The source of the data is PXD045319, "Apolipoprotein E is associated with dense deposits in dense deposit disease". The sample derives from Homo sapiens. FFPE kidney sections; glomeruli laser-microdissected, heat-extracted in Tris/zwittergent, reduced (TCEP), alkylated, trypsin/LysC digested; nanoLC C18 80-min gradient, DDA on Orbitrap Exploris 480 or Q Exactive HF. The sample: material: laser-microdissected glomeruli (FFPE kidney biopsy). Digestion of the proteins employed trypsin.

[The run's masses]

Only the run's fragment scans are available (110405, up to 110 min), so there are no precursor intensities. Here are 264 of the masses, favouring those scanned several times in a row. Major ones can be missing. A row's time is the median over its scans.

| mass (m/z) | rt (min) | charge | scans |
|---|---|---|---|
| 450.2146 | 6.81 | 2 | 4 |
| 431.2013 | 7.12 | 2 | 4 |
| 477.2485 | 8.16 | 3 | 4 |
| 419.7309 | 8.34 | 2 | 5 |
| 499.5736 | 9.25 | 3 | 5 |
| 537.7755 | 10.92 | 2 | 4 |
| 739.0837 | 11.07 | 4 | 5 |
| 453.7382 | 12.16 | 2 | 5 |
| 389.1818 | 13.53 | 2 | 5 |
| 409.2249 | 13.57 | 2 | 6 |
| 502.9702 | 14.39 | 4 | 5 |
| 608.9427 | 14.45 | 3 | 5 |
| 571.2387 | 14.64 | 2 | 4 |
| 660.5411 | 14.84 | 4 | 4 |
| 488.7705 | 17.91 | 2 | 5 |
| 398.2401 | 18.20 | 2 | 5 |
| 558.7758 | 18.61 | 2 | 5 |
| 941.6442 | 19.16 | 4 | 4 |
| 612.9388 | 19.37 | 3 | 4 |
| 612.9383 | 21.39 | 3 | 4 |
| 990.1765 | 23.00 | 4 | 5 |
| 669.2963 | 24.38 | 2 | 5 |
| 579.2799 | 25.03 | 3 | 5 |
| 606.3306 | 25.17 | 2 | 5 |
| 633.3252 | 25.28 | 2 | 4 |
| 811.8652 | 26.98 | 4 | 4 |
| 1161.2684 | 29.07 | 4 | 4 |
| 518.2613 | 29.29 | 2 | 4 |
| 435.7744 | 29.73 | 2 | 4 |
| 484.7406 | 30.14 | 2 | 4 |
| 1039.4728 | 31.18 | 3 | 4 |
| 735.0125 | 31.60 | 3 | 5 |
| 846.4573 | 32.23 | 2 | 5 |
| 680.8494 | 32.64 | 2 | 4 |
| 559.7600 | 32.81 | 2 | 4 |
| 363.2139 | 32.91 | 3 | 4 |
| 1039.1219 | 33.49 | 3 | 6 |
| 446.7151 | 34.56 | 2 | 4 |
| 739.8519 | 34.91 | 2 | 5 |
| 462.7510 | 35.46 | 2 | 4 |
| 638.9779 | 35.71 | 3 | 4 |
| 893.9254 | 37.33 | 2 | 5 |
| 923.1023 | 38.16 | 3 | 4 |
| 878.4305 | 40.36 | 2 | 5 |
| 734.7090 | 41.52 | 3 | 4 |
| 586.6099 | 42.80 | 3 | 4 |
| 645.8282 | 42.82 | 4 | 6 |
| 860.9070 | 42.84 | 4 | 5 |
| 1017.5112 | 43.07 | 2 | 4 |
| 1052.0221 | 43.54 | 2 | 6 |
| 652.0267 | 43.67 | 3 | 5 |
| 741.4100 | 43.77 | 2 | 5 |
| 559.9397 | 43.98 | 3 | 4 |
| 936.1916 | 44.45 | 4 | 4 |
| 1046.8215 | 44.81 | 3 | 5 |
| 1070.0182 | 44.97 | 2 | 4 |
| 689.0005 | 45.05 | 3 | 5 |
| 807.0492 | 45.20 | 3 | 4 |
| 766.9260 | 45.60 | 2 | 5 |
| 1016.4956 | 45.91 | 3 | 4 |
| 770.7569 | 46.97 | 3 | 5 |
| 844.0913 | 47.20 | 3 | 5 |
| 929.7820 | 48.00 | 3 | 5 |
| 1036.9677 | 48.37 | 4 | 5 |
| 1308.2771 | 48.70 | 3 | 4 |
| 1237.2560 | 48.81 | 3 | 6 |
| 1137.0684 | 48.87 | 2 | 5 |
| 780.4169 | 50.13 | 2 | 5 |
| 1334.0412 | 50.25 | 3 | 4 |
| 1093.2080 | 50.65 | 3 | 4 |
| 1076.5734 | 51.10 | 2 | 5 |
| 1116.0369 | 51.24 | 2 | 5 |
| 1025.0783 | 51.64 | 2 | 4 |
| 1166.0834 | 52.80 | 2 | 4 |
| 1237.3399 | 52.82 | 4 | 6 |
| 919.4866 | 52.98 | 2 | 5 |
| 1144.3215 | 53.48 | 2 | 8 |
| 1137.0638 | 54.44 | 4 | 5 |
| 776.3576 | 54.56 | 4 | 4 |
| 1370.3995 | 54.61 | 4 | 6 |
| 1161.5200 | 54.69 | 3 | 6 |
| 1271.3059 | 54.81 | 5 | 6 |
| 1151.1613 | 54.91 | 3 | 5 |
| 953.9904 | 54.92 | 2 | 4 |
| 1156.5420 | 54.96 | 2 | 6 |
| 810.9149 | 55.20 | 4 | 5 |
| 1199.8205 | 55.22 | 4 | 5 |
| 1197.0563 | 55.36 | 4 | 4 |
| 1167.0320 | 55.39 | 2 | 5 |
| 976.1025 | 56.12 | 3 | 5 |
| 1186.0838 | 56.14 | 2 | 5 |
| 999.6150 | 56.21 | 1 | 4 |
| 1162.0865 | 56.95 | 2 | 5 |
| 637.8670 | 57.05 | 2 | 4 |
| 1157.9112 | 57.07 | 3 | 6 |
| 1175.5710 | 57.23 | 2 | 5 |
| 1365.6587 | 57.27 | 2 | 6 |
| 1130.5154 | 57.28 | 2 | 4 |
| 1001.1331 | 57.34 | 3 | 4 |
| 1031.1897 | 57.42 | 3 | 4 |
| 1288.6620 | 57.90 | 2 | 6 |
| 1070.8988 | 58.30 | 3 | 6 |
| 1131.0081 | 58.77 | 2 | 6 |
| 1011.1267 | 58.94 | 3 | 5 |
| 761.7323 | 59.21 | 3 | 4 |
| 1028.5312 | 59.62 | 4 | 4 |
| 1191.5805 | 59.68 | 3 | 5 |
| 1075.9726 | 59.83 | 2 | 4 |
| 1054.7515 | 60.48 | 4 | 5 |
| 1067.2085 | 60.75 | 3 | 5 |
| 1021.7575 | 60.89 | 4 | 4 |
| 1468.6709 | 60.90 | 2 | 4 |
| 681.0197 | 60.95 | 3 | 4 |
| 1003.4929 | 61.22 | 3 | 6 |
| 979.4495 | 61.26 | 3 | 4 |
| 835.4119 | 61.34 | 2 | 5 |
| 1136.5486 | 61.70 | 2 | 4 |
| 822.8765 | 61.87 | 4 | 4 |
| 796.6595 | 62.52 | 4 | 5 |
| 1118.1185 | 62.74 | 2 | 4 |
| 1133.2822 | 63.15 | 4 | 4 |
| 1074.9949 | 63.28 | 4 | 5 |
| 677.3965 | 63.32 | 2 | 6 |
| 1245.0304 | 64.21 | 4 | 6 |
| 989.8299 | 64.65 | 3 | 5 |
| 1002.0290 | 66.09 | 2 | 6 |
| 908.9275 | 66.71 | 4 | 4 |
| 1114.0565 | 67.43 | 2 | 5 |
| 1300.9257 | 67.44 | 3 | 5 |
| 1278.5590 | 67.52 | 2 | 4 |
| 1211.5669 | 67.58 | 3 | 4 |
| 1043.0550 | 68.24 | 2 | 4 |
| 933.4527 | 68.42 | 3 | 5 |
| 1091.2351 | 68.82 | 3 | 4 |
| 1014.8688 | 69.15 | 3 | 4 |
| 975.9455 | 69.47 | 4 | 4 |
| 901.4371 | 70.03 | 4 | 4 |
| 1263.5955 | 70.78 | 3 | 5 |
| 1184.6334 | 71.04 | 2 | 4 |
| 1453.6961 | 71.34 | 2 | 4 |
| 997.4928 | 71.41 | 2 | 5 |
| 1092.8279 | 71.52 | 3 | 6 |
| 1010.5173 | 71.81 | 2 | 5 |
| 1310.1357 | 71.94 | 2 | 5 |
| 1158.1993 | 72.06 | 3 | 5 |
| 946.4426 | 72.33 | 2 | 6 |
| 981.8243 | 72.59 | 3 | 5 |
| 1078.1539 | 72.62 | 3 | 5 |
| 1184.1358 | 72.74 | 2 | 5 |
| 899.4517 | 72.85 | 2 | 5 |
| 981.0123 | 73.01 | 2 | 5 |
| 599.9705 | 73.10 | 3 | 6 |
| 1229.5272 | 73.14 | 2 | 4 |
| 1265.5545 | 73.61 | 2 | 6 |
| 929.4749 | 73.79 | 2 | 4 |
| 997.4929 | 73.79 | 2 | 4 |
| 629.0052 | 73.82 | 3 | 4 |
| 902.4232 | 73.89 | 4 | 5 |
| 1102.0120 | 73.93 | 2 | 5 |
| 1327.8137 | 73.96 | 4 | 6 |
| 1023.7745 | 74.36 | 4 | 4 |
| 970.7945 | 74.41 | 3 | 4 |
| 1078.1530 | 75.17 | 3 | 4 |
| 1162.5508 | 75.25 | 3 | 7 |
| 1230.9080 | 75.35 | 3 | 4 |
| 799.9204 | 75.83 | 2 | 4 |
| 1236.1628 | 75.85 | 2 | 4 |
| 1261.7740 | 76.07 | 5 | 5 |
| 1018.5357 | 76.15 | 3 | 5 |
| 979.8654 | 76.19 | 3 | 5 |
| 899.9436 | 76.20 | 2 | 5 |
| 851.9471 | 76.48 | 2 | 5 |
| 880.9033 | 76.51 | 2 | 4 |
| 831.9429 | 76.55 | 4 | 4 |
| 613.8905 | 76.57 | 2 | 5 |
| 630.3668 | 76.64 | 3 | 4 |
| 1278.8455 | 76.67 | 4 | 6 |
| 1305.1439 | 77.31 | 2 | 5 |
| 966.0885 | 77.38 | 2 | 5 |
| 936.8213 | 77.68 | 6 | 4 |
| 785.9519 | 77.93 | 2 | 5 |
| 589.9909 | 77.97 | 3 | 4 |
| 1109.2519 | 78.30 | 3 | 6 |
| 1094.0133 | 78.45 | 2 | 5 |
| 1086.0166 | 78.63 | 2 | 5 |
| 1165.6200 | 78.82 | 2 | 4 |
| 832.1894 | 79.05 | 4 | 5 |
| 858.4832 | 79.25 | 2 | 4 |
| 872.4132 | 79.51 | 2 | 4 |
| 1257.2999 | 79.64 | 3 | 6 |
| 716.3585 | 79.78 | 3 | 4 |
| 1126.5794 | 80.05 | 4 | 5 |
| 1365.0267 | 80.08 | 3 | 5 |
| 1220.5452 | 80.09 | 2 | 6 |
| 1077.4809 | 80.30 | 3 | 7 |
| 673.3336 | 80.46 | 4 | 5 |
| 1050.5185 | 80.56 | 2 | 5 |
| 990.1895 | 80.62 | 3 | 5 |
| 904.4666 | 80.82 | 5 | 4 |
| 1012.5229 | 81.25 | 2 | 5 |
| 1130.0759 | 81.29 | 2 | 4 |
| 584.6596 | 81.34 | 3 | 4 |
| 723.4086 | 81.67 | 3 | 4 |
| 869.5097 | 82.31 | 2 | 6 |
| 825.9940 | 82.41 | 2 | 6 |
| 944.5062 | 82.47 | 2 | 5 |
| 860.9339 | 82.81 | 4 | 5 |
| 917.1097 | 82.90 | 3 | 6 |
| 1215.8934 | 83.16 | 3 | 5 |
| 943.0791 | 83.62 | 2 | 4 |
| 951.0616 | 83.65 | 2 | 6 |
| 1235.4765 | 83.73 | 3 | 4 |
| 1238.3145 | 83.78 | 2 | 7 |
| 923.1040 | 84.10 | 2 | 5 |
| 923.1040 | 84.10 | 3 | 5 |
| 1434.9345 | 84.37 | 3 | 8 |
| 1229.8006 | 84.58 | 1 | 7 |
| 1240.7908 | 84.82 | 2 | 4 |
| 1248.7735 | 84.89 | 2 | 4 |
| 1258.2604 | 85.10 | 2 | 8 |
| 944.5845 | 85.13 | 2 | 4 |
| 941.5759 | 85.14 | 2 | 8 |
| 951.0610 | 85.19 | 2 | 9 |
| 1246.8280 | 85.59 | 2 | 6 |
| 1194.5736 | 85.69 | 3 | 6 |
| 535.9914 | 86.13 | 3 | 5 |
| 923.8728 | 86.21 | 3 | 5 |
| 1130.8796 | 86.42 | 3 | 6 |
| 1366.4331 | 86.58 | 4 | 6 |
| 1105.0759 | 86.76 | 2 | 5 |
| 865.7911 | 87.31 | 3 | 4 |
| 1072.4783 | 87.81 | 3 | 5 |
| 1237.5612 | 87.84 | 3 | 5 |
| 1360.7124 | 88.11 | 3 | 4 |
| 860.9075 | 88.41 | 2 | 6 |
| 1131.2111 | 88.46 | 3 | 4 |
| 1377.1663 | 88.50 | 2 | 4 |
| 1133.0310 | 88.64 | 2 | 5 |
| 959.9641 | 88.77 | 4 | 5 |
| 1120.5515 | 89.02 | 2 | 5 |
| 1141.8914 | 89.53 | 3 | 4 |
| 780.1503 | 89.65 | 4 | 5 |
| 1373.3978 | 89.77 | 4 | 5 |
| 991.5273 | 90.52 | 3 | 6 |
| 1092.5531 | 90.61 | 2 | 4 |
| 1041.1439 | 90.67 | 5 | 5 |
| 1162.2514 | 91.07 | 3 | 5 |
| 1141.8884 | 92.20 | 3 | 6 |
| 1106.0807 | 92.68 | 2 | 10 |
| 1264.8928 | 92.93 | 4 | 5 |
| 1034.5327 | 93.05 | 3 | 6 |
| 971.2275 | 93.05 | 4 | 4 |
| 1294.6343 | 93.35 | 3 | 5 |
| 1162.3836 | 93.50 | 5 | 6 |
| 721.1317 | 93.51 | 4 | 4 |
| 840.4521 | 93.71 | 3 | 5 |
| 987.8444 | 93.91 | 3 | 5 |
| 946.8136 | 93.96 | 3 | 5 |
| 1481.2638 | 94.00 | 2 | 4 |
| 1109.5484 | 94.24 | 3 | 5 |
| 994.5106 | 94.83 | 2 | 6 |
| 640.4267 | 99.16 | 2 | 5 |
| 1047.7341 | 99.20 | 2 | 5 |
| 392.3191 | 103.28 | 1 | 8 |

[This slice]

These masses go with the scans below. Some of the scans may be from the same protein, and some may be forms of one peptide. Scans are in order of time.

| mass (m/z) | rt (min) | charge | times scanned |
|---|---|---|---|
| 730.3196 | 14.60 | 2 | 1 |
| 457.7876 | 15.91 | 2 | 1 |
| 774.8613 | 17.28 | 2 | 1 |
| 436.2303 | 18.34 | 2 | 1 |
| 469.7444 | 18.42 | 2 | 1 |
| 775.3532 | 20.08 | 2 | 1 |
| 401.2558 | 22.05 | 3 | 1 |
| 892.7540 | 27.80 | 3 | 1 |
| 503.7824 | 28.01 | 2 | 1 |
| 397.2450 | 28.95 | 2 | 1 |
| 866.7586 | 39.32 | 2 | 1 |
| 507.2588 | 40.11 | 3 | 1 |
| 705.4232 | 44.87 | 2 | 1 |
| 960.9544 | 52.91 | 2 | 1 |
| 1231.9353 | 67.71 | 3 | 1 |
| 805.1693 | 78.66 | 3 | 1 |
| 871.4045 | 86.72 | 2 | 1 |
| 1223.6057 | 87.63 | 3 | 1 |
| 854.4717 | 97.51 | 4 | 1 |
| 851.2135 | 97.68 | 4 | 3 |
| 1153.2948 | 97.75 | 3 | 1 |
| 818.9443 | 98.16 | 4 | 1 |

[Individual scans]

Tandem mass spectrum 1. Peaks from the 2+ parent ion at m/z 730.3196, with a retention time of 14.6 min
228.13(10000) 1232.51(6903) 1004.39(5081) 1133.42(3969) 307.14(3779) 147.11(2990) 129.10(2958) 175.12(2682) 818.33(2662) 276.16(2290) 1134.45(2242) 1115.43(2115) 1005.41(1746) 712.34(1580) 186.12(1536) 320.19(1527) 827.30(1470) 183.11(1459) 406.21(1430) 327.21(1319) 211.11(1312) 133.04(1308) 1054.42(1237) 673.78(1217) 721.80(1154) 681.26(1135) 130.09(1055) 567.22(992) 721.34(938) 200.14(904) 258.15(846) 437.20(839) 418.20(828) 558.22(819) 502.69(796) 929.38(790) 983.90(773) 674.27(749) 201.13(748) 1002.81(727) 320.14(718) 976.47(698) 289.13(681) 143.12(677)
Hits:
- LNVEGEHC[+57.0215]DVC[+57.0215]K | very strong
Protein: Laminin subunit beta-1 (LAMB1, P07942)
Fragment assignments:
  129.10 y1-H2O
  130.09 y1-NH3
  133.04 imm(C(cam))
  147.11 y1
  200.14 a2
  211.11 b2-NH3
  228.13 b2
  289.13 y2-H2O
  307.14 y2
  327.21 b3
  406.21 y3
  502.69 y8++
  558.22 y9-H2O++
  567.22 y9++
  673.78 y11++
  681.26 y5
  721.80 prec-NH3++
  818.33 y6
  1004.39 y8
  1054.42 b9
  1115.43 y9-H2O
  1133.42 y9
  1232.51 y10

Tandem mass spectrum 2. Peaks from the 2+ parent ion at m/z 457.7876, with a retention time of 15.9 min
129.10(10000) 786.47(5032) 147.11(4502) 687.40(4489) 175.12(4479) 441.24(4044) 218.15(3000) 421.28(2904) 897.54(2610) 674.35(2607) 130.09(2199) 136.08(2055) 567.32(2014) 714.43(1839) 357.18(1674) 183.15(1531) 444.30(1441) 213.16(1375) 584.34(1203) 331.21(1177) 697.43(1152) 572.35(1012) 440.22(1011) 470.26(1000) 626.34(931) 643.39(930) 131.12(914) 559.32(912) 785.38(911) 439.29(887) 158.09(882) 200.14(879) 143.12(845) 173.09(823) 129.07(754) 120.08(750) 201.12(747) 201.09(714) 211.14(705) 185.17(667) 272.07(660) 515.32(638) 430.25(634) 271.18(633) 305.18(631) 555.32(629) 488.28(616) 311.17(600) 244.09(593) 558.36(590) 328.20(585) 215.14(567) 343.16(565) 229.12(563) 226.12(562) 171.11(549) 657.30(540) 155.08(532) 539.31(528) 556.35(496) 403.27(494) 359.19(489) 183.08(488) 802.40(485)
Hits:
- KVENLIAK | very strong
Protein: Laminin subunit beta-1 (LAMB1, P07942)
Fragment assignments:
  129.10 y1-H2O
  130.09 y1-NH3
  147.11 y1
  200.14 y2-H2O
  201.12 y2-NH3
  211.14 b2-NH3
  218.15 y2
  343.16 internal VEN
  470.26 internal ENLI
  556.35 a5
  558.36 y5
  567.32 b5-NH3
  584.34 b5
  687.40 y6
  697.43 b6
  786.47 y7
Further peaks fit a co-eluting peptide: LQDAEIAR (2+, m/z 458.25): y1 175.12, b3 357.18, y4 488.28, y5 559.32, y6 674.35, y7 802.40

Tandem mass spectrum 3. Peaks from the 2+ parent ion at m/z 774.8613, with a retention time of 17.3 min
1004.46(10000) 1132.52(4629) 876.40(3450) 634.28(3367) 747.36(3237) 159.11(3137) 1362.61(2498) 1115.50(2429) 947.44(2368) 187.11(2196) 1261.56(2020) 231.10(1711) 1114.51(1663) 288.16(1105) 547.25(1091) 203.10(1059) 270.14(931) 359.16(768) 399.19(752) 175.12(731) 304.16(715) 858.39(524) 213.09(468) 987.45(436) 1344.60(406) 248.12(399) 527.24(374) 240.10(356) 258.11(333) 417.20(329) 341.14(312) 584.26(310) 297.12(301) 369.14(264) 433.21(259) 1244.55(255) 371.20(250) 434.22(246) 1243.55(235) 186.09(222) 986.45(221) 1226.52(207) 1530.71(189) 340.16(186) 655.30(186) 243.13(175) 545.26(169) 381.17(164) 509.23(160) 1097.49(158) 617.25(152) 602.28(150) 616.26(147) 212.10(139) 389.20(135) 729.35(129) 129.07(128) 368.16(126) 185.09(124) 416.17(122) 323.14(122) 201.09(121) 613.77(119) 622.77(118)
Hits:
- SVTEQGAELSNEER | very strong
Protein: 14-3-3 protein zeta/delta (YWHAZ, P63104)
Fragment assignments:
  129.07 internal GA
  159.11 a2
  175.12 y1
  186.09 internal QG
  187.11 b2
  201.09 internal AE
  203.10 internal TE-CO
  213.09 internal TE-H2O
  231.10 internal TE
  240.10 internal EQ-H2O
  243.13 internal EL
  258.11 internal EQ
  270.14 b3-H2O
  288.16 b3
  304.16 y2
  341.14 internal TEQ-H2O
  359.16 internal TEQ
  371.20 internal GAEL
  389.20 a4
  399.19 b4-H2O
  417.20 b4
  433.21 y3
  527.24 b5-H2O
  545.26 b5
  547.25 y4
  584.26 b6-H2O
  602.28 b6
  617.25 y5-NH3
  622.77 y11-NH3++
  634.28 y5
  655.30 b7-H2O
  729.35 y6-H2O
  747.36 y6
  858.39 y7-H2O
  876.40 y7
  947.44 y8
  986.45 y9-H2O
  1004.46 y9
  1114.51 y10-H2O
  1115.50 y10-NH3
  1132.52 y10
  1243.55 y11-H2O
  1244.55 y11-NH3
  1261.56 y11
  1344.60 y12-H2O
  1362.61 y12

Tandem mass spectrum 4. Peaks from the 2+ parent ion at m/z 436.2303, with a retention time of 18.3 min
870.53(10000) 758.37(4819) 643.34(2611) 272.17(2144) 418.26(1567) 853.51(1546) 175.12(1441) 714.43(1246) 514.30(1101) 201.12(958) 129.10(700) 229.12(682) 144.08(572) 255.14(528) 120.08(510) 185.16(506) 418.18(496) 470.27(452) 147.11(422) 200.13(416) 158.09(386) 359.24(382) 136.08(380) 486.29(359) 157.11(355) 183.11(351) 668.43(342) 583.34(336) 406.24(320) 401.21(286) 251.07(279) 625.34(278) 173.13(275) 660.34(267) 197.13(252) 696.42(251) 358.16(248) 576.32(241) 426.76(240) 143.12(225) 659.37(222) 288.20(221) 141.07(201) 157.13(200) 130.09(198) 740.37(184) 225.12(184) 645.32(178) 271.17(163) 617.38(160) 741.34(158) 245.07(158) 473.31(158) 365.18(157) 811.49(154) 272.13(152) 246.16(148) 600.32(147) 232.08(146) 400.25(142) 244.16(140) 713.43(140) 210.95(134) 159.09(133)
Hits:
- IDELEPR | very strong
Protein: Neutral alpha-glucosidase AB (GANAB, Q14697)
Fragment assignments:
  157.11 y1-H2O
  158.09 y1-NH3
  175.12 y1
  201.12 a2
  229.12 b2
  255.14 y2-NH3
  272.17 y2
  358.16 b3
  401.21 y3
  514.30 y4
  625.34 y5-H2O
  643.34 y5
  741.34 y6-NH3
  758.37 y6

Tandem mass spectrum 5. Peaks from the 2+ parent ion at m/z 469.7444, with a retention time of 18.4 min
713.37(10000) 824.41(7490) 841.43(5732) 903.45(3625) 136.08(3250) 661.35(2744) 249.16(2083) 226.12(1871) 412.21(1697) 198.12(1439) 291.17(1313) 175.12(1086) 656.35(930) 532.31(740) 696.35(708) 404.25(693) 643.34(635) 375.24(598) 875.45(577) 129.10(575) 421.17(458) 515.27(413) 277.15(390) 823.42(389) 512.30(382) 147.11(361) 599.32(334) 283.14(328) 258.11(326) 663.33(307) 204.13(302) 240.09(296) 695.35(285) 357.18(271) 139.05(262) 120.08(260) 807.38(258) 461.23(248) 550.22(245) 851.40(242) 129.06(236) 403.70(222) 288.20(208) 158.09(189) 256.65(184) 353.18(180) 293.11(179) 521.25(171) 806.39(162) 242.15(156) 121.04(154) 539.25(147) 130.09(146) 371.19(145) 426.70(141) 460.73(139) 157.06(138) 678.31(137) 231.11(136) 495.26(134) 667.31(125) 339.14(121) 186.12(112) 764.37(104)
Hits:
- PQGSTVHGR | weak
- QPGSTVHGR | very weak
Fragment assignments for the leading candidate:
  158.09 y1-NH3
  175.12 y1
  198.12 a2
  226.12 b2
  283.14 b3
  412.21 y8-H2O++
  461.23 prec-NH3++
  656.35 y6
  696.35 y7-NH3
  713.37 y7
  764.37 b8
  823.42 y8-H2O
  824.41 y8-NH3
  841.43 y8
Further peaks fit a co-eluting peptide: LYEQLSGK (2+, m/z 469.25): y1 147.11, y2 204.13, b2 277.15, y3 291.17, y4 404.25, y5 532.31, y6 661.35

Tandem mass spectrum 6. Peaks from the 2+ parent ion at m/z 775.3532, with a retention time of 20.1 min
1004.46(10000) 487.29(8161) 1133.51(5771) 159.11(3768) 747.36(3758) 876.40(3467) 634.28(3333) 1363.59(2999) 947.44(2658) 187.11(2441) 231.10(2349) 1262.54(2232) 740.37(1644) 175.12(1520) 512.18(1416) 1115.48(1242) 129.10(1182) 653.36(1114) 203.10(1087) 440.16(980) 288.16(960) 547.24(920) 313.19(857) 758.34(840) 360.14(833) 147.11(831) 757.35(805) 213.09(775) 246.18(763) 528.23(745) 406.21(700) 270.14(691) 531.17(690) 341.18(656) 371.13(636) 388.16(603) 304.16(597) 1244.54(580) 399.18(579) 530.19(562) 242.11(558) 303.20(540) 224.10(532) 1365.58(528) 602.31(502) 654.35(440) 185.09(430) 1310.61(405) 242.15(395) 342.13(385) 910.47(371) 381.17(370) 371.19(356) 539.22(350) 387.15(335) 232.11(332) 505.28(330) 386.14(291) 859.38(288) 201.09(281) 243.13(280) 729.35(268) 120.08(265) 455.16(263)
Relative to scan 3, this peptide measures about 0.98 Da heavier. Recurring here: scan 3's y1, y2, y4, y5, y6, y7, y8 and y9. Moved by the same mass: that scan's y10 to 1133.51, y11 to 1262.54, y12 to 1363.59.
Hits:
- SVTEQ[+0.9840]GAELSNEER | very strong
Protein: 14-3-3 protein zeta/delta (YWHAZ, P63104)
Fragment assignments:
  159.11 a2
  175.12 y1
  187.11 b2
  201.09 internal AE
  203.10 internal TE-CO
  213.09 internal TE-H2O
  231.10 internal TE
  243.13 internal EL
  270.14 b3-H2O
  288.16 b3
  304.16 y2
  342.13 internal TEQ[+0.9840]-H2O
  360.14 internal TEQ[+0.9840]
  371.19 internal GAEL
  399.18 b4-H2O
  528.23 b5-H2O
  547.24 y4
  634.28 y5
  729.35 y6-H2O
  747.36 y6
  859.38 y7-NH3
  876.40 y7
  947.44 y8
  1004.46 y9
  1115.48 y10-H2O
  1133.51 y10
  1244.54 y11-H2O
  1262.54 y11
  1363.59 y12

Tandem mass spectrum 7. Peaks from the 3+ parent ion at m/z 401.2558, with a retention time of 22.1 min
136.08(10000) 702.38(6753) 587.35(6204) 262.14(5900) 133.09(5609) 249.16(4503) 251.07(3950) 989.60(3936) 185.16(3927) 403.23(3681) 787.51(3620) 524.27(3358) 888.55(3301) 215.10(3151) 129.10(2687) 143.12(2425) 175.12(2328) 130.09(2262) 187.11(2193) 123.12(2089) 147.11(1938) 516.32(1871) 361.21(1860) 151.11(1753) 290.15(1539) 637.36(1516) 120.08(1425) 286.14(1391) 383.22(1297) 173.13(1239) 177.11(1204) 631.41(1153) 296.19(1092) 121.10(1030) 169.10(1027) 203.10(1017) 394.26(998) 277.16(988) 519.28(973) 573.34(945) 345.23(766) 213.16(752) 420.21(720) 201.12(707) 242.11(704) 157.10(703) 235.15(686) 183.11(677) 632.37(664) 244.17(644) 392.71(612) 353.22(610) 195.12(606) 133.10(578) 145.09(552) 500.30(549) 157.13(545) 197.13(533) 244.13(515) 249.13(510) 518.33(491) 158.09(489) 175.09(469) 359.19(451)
Hits:
- LVTTGVLK[+14.0157]QTK | strong
Protein: Histone H1.0 (H1-0, P07305)
Fragment assignments:
  129.10 y1-H2O
  130.09 y1-NH3
  147.11 y1
  185.16 a2
  213.16 b2
  359.19 y3-NH3
  394.26 y7++
  518.33 y4
  631.41 y5
  787.51 y7
  888.55 y8
  989.60 y9

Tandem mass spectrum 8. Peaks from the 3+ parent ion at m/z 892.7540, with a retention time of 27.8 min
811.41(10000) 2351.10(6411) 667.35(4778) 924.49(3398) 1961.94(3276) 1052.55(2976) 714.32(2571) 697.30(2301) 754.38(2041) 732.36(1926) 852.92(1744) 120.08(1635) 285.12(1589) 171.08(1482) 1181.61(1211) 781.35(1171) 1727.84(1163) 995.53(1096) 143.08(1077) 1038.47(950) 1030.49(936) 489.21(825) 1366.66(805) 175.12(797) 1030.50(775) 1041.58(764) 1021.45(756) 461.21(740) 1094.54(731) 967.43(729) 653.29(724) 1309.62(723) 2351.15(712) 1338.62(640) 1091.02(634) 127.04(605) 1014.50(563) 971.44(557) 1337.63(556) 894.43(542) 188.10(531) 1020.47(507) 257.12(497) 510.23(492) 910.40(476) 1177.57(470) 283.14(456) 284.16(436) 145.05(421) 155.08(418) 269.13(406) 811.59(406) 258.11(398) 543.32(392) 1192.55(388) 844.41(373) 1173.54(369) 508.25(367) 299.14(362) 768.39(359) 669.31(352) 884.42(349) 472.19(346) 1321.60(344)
Hits: none found

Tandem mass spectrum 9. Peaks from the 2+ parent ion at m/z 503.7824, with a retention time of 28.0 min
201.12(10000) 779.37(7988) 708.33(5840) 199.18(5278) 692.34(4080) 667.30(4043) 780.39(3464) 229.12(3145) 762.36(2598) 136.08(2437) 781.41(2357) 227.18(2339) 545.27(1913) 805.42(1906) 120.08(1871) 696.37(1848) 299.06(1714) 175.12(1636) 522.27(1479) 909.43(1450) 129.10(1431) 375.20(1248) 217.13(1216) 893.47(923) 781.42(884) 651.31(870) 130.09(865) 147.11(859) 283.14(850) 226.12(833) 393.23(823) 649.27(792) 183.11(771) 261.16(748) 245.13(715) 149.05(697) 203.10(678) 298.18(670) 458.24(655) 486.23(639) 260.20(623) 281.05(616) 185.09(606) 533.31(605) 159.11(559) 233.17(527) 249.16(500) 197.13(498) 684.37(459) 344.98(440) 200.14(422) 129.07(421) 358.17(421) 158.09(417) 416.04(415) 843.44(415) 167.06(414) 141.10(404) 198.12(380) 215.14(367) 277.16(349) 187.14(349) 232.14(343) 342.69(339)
Hits: unidentified

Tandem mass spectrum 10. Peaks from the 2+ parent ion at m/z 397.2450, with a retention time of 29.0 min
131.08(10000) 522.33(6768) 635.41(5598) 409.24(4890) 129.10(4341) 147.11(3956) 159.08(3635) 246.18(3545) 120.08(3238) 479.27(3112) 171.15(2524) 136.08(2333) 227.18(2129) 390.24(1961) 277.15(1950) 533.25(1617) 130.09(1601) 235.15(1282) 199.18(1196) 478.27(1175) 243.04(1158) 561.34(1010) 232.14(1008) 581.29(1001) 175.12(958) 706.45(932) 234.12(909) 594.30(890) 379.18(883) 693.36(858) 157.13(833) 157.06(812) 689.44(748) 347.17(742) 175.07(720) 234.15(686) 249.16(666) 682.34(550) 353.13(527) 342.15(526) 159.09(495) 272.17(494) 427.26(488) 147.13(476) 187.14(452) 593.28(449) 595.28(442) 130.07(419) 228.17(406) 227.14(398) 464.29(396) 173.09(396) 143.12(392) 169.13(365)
Hits:
- SAILYVK | very strong
Protein: Integrin alpha-V (ITGAV, P06756)
Fragment assignments:
  129.10 y1-H2O
  130.09 y1-NH3
  131.08 a2
  136.08 imm(Y)
  147.11 y1
  159.08 b2
  199.18 internal IL-CO
  227.18 internal IL
  228.17 y2-H2O
  246.18 y2
  249.16 internal LY-CO
  277.15 internal LY
  390.24 internal ILY
  409.24 y3
  522.33 y4
  635.41 y5
  706.45 y6

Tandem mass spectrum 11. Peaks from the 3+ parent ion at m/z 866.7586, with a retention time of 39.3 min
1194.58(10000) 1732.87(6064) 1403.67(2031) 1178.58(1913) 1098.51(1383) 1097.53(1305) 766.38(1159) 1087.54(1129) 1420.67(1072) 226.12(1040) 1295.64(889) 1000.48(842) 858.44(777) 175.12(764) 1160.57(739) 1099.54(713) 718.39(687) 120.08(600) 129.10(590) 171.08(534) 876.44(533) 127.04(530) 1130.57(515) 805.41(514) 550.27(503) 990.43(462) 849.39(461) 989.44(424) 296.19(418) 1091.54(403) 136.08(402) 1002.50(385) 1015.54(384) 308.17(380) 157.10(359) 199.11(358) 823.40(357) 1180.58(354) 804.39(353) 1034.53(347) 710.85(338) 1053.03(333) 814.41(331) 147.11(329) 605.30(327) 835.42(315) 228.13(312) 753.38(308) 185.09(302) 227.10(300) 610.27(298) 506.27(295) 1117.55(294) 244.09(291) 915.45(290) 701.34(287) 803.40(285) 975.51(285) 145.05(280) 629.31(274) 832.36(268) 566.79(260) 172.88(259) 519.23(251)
Hits:
- LGHPEALSAGTGSPQ[+0.9840]PPSFTYAQQR | weak
Protein: Zyxin (ZYX, Q15942), if the peptide is right
Fragment assignments:
  120.08 imm(F)
  136.08 imm(Y)
  157.10 internal SP-CO
  175.12 y1
  185.09 internal SP
  199.11 internal PE-CO
  227.10 internal PE
  308.17 b3
  605.30 b6
  629.31 b14-H2O++
  710.85 y12++
  718.39 b7
  766.38 y6
  805.41 b8
  858.44 b9-H2O
  876.44 b9
  915.45 b10-H2O
  1000.48 y8
  1034.53 b11
  1091.54 b12
  1097.53 y9
  1160.57 b13-H2O
  1178.58 b13
  1194.58 y10
  1403.67 y12-NH3
  1420.67 y12

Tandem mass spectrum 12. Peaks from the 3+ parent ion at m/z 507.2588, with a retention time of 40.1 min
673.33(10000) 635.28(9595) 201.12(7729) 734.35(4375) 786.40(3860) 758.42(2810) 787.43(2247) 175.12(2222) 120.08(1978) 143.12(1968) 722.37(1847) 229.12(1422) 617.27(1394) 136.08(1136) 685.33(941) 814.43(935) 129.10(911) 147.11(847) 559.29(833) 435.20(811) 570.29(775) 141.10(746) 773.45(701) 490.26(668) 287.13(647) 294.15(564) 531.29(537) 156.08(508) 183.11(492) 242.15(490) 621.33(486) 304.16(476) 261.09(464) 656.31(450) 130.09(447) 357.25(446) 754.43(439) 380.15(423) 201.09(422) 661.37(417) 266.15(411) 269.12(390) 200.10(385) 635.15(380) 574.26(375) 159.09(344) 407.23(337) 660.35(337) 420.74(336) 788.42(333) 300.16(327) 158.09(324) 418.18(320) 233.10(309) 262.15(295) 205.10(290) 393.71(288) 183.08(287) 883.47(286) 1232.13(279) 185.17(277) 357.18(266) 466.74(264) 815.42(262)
Hits:
- VK[+14.0157]EGMNIVEAMER | moderate
- VKE[+14.0157]GMNIVEAMER | very weak
Protein: Peptidyl-prolyl cis-trans isomerase A (PPIA, P62937)
Fragment assignments for the leading candidate:
  158.09 y1-NH3
  175.12 y1
  183.08 internal EA-H2O
  201.09 internal EA
  201.12 internal VE-CO
  229.12 internal VE
  233.10 internal ME-CO
  261.09 internal ME
  287.13 y2-NH3
  300.16 internal VEA
  304.16 y2
  393.71 b7++
  418.18 y3-NH3
  435.20 y3
  531.29 a5
  559.29 b5
  617.27 y5-H2O
  635.28 y5
  656.31 b6-NH3
  673.33 b6
  734.35 y6

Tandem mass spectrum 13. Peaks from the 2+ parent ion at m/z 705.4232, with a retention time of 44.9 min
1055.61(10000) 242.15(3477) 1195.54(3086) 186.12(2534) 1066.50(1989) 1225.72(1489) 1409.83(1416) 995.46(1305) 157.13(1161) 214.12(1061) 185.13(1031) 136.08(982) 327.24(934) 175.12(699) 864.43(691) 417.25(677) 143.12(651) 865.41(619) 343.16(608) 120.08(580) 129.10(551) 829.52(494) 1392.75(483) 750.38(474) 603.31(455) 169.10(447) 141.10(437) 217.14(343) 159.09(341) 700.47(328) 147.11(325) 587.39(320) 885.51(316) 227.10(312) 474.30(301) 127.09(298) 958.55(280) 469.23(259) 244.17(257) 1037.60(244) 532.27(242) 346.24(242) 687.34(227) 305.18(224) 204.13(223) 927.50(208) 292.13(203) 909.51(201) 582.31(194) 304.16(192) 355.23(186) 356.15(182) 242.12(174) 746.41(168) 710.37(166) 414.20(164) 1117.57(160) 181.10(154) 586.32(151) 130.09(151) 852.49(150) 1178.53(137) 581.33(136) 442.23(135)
Hits:
- AIGLPEELIQK[+14.0157]GK | strong
Protein: Fatty acid-binding protein, liver (FABP1, P07148)
Fragment assignments:
  129.10 y1-H2O
  130.09 y1-NH3
  147.11 y1
  157.13 a2
  185.13 b2
  186.12 y2-H2O
  204.13 y2
  227.10 internal PE
  242.15 b3
  327.24 a4
  346.24 y3
  355.23 b4
  356.15 internal PEE
  469.23 internal LPEE
  474.30 y4
  581.33 b6
  582.31 internal PEELI
  587.39 y5
  700.47 y6
  710.37 b7
  829.52 y7
  958.55 y8
  1037.60 y9-H2O
  1055.61 y9
  1225.72 y11

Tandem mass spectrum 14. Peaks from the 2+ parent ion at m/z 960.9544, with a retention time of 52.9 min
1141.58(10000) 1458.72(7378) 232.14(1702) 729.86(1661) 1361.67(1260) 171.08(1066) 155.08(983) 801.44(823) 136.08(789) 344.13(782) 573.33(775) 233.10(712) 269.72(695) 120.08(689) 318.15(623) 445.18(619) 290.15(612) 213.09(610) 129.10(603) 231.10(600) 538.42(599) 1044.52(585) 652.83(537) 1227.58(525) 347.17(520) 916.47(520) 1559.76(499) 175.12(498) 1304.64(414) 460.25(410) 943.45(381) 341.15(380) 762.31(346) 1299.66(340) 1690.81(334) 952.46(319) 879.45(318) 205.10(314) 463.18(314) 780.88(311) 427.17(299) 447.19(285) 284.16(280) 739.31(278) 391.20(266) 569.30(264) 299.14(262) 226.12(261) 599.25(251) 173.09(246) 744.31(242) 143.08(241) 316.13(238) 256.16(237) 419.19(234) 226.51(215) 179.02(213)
Hits:
- ETMTPGYPQDLDIIDGR | very strong
Protein: Tensin-3 (TNS3, Q68CZ2)
Fragment assignments:
  136.08 imm(Y)
  155.08 internal PG
  175.12 y1
  205.10 internal TM-CO
  213.09 b2-H2O
  226.12 internal PQ
  231.10 b2
  232.14 y2
  233.10 internal TM
  318.15 internal PGY
  341.15 internal PQD
  344.13 b3-H2O
  347.17 y3
  445.18 b4-H2O
  460.25 y4
  463.18 b4
  573.33 y5
  599.25 b6-H2O
  652.83 y11++
  729.86 y13++
  762.31 b7-H2O
  801.44 y7
  916.47 y8
  1044.52 y9
  1141.58 y10
  1304.64 y11
  1361.67 y12
  1458.72 y13
  1559.76 y14
  1690.81 y15

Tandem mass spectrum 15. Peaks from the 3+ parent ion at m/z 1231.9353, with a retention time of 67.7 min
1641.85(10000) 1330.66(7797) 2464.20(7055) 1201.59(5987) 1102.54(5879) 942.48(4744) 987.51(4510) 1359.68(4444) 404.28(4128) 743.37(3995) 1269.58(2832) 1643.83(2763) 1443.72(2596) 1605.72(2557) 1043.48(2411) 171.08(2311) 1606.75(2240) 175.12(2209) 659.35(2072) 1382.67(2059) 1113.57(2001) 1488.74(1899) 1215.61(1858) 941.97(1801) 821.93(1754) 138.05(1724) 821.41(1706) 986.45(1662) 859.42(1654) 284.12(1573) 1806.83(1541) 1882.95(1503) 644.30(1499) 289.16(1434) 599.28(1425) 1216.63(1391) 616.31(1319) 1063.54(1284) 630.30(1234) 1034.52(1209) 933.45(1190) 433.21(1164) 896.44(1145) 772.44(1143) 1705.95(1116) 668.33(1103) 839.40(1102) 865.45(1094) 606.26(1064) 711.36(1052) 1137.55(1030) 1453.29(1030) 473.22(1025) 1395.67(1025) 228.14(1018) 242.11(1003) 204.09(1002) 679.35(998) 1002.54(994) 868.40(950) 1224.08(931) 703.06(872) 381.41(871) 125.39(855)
Hits:
- FPGDQVVN[+0.9840]GAGPELSTGPSPGSPTLDIDQSIEQLNR | moderate
Protein: Tensin-3 (TNS3, Q68CZ2), if the peptide is right
Fragment assignments:
  175.12 y1
  228.14 internal QV
  242.11 internal GPS
  284.12 internal GPE
  289.16 y2
  616.31 a6
  644.30 b6
  659.35 y5
  743.37 b7
  772.44 y6
  821.41 y14++
  933.45 y17-NH3++
  941.97 y17++
  986.45 b10
  987.51 y8
  1043.48 b11
  1102.54 y9
  1215.61 y10
  1269.58 b13
  1330.66 y11
  1382.67 b14
  1443.72 y12
  1641.85 y14
  1882.95 y17

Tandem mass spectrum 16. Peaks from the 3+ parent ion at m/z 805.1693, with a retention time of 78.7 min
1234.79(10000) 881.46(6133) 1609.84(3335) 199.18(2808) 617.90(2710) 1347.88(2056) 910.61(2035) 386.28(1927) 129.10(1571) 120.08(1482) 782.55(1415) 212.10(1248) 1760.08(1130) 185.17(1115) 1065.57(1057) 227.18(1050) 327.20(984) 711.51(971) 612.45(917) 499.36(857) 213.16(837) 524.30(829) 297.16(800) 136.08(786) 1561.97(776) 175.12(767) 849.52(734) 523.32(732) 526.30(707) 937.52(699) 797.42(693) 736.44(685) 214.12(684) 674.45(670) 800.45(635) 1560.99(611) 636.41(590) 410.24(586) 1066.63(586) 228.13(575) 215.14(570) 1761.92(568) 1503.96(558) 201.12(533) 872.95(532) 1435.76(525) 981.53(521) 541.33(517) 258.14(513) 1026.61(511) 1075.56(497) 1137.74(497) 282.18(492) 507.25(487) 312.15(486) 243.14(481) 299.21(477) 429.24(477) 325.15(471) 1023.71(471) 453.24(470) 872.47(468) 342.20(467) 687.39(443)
Hits:
- LLGGVTIAQGGVLPNIQAVLLPK[+14.0157]K | strong
Protein: Histone H2AX (H2AX, P16104) (or a close relative)
Fragment assignments:
  129.10 y1-H2O
  185.17 internal VL-CO
  199.18 a2
  201.12 internal VT
  212.10 internal PN
  213.16 internal VL
  214.12 internal GGV
  215.14 internal TI
  227.18 b2
  228.13 internal NI
  258.14 internal GVT
  327.20 internal LGGV
  386.28 y3
  499.36 y4
  523.32 b6-H2O
  541.33 b6
  612.45 y5
  617.90 y11++
  636.41 b7-H2O
  674.45 y12++
  711.51 y6
  782.55 y7
  910.61 y8
  1023.71 y9
  1066.63 b12
  1137.74 y10
  1234.79 y11
  1347.88 y12
  1503.96 y14
  1560.99 y15
  1760.08 y17

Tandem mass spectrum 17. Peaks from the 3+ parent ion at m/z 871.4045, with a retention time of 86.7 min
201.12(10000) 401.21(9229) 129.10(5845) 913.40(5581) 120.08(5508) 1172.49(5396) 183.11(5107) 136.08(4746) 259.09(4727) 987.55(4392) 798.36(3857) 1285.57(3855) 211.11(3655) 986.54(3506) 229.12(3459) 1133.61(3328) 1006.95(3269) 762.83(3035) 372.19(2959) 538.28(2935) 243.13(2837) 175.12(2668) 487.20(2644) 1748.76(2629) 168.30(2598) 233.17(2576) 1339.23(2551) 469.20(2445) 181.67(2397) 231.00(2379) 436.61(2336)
Hits:
- EVEELEQLTQQLMQDMEHPQ[+0.9840]R | very strong
Protein: Zyxin (ZYX, Q15942)
Fragment assignments:
  175.12 y1
  201.12 a2
  211.11 b2-H2O
  229.12 b2
  243.13 internal EL
  259.09 internal EE
  401.21 y3
  469.20 b4-H2O
  487.20 b4
  538.28 y4
  762.83 y12-NH3++
  798.36 y6
  913.40 y7
  1006.95 y16++
  1172.49 y9
  1285.57 y10

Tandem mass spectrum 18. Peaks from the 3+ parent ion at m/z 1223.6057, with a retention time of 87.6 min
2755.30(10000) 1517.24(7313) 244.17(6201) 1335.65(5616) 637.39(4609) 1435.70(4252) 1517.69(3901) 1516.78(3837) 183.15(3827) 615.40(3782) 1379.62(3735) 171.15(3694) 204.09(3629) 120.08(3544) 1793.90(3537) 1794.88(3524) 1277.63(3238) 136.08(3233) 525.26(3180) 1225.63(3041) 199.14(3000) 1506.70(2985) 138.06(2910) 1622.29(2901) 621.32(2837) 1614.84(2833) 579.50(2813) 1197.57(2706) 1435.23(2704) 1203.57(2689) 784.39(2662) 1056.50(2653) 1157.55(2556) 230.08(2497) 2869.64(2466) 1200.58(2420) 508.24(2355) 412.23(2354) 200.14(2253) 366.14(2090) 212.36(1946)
Hits:
- LLQ[+0.9840]LSGVSLFWDEFSASAKSSPVC[+57.0215]STAPVETEPK | very weak
- VVDNPIYLSDMGAALTGAESHELQDVLEETNIPK | very weak
- LLQLSGVSLFWDEFSASAKSSPVC[+57.0215]STAPVETEPK with an M+1 precursor | very weak
Protein: Autophagy-related protein 2 homolog B (ATG2B, Q96BY7), if the peptide is right
Fragment assignments for the leading candidate:
  120.08 imm(F)
  244.17 y2
  1203.57 y23-H2O++
  1435.70 b27++
  1794.88 b16

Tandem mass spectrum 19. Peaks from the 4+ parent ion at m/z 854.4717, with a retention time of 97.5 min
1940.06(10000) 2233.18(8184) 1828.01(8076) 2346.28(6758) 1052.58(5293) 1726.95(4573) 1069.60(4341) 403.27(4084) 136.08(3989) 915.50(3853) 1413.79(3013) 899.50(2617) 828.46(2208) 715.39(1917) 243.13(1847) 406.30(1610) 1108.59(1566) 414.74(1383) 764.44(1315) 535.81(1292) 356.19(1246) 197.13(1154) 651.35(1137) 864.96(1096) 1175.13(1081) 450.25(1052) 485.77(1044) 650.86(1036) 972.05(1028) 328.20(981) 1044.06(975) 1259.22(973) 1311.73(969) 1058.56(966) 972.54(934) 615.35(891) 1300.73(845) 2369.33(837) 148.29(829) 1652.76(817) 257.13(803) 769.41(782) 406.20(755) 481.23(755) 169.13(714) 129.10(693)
Hits:
- VGAGAPVYLAAVLEYLTAEILELAGNAARDNK[+14.0157]K | very weak
Protein: Histone H2AX (H2AX, P16104) (or a close relative), if the peptide is right
Fragment assignments:
  129.10 a2
  136.08 imm(Y)
  169.13 internal PV-CO
  197.13 internal PV
  243.13 internal LE
  257.13 internal NAA
  328.20 a5
  356.19 b5
  403.27 y3
  406.20 internal LEY
  615.35 internal PVYLAA
  650.86 y12++
  715.39 b8
  828.46 b9
  899.50 b10
  1044.06 y19-NH3++
  1052.58 y19++
  1058.56 y10
  1069.60 b12
  1108.59 y20-NH3++
  1311.73 b14
  1413.79 y13
  1726.95 y16
  1828.01 y17
  2233.18 y20
  2346.28 y21

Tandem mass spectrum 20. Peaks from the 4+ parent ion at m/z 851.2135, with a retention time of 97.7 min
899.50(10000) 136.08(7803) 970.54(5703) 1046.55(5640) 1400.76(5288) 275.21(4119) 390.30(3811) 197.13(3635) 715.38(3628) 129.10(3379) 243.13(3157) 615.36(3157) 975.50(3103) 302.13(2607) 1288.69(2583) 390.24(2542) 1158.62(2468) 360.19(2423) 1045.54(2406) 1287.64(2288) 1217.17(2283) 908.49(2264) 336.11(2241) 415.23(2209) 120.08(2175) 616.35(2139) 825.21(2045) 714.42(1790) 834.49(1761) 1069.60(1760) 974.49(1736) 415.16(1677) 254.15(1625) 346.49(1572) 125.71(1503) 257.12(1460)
Hits:
- VGAGAPVYLAAVLEYLTAEILELAGNAARDN[+0.9840]KK | weak
- VGAGAPVYLAAVLEYLTAEILELAGNAAR[+0.9840]DNKK | very weak
- VGAGAPVYLAAVLEYLTAEILELAGN[+0.9840]AARDNKK | very weak
Protein: Histone H2AX (H2AX, P16104) (or a close relative)
Fragment assignments for the leading candidate:
  129.10 a2
  136.08 imm(Y)
  197.13 internal PV
  243.13 internal LE
  275.21 y2
  302.13 internal TAE
  360.19 internal PVY
  390.24 y3
  715.38 b8
  899.50 b10
  970.54 b11
  974.49 y9
  1045.54 y10
  1069.60 b12
  1158.62 y11
  1400.76 y13

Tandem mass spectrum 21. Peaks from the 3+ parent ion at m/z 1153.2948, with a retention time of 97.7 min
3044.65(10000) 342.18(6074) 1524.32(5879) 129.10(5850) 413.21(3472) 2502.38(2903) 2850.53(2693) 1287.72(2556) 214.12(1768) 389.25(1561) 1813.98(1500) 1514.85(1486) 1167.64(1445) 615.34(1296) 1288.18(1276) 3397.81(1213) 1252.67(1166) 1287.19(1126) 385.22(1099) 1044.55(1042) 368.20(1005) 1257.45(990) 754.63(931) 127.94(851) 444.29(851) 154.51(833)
Hits:
- [+57.0215]-VGAGAPVYLAAVLEYLTAEILELAGNAARDNKK | very weak
Protein: Histone H2AX (H2AX, P16104) (or a close relative), if the peptide is right
Fragment assignments:
  129.10 a1
  214.12 b2
  342.18 b4
  385.22 a5
  389.25 y3
  413.21 b5
  1044.55 y10
  1287.19 y24++
  1813.98 y17
  2502.38 y23

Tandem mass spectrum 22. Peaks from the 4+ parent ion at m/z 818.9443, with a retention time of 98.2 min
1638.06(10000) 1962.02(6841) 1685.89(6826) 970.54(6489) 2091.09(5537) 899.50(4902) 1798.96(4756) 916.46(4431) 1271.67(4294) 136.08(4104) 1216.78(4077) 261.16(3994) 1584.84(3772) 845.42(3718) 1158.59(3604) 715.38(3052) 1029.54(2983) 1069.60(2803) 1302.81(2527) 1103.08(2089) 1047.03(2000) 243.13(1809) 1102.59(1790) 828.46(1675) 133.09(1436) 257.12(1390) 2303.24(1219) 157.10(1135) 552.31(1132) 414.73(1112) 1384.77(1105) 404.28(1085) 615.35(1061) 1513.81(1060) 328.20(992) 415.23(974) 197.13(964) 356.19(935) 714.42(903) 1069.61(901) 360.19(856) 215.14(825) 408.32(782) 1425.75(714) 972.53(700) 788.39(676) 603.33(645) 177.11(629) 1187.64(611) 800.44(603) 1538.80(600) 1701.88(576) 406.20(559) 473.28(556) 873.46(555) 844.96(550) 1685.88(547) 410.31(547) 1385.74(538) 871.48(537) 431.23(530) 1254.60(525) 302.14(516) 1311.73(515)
Hits:
- VGAGAPVYLAAVLEYLTAEILELAGNAARDNK | very strong
Protein: Histone H2AX (H2AX, P16104) (or a close relative)
Fragment assignments:
  136.08 imm(Y)
  157.10 b2
  197.13 internal PV
  215.14 internal LT
  243.13 internal LE
  257.12 internal NAA
  261.16 y2
  302.14 internal TAE
  328.20 a5
  356.19 b5
  360.19 internal PVY
  406.20 internal LEY
  431.23 internal APVY
  473.28 internal PVYL
  552.31 b7
  603.33 y5
  615.35 internal PVYLAA
  715.38 b8
  788.39 y7
  828.46 b9
  845.42 y8
  899.50 b10
  916.46 y9
  970.54 b11
  1029.54 y10
  1069.60 b12
  1102.59 y20++
  1158.59 y11
  1187.64 y22++
  1271.67 y12
  1311.73 b14
  1384.77 y13
  1513.81 y14
  1584.84 y15
  1685.88 y16
  1798.96 y17
  1962.02 y18
  2091.09 y19
  2303.24 y21

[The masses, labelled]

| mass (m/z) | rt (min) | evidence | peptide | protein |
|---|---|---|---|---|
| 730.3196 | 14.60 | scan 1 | LNVEGEHC[+57.0215]DVC[+57.0215]K | LAMB1 |
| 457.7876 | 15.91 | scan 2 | KVENLIAK | LAMB1 |
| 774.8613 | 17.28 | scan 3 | SVTEQGAELSNEER | YWHAZ |
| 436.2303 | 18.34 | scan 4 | IDELEPR | GANAB |
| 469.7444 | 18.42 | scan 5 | PQGSTVHGR (uncertain) | - |
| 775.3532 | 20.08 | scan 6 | SVTEQ[+0.9840]GAELSNEER | YWHAZ |
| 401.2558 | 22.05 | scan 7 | LVTTGVLK[+14.0157]QTK | H1-0 |
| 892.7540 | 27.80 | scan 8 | unknown | - |
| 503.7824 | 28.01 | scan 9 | unknown | - |
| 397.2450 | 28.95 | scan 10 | SAILYVK | ITGAV |
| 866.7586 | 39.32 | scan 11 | LGHPEALSAGTGSPQ[+0.9840]PPSFTYAQQR (only a guess) | ZYX, if the peptide is right |
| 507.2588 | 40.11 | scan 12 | VK[+14.0157]EGMNIVEAMER (site uncertain) | PPIA |
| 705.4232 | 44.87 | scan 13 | AIGLPEELIQK[+14.0157]GK | FABP1 |
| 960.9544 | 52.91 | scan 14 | ETMTPGYPQDLDIIDGR | TNS3 |
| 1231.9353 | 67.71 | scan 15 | FPGDQVVN[+0.9840]GAGPELSTGPSPGSPTLDIDQSIEQLNR (uncertain) | TNS3, if the peptide is right |
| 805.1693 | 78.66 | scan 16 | LLGGVTIAQGGVLPNIQAVLLPK[+14.0157]K | H2AX (or a close relative) |
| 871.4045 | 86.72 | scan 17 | EVEELEQLTQQLMQDMEHPQ[+0.9840]R | ZYX |
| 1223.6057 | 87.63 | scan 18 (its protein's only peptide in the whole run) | LLQ[+0.9840]LSGVSLFWDEFSASAKSSPVC[+57.0215]STAPVETEPK (only a guess) | ATG2B, if the peptide is right (rests on one peptide) |
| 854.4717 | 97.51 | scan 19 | VGAGAPVYLAAVLEYLTAEILELAGNAARDNK[+14.0157]K (only a guess) | H2AX (or a close relative), if the peptide is right |
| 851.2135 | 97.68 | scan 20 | VGAGAPVYLAAVLEYLTAEILELAGNAARDN[+0.9840]KK (site uncertain) | H2AX (or a close relative) |
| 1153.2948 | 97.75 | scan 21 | [+57.0215]-VGAGAPVYLAAVLEYLTAEILELAGNAARDNKK (only a guess) | H2AX (or a close relative), if the peptide is right |
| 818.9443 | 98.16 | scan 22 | VGAGAPVYLAAVLEYLTAEILELAGNAARDNK | H2AX (or a close relative) |

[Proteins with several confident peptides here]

- Scans 1 and 2: 2 peptides of Laminin subunit beta-1 (LAMB1, P07942). These scans cover residues 430-441 and 1700-1707 of its 1786 residues.
- Scans 16, 20 and 22: 3 peptides of Histone H2AX (H2AX, P16104). These scans cover residues 44-76 and 97-120 of its 143 residues. Each could also come from a close relative. Scans 19 and 21 may belong here too.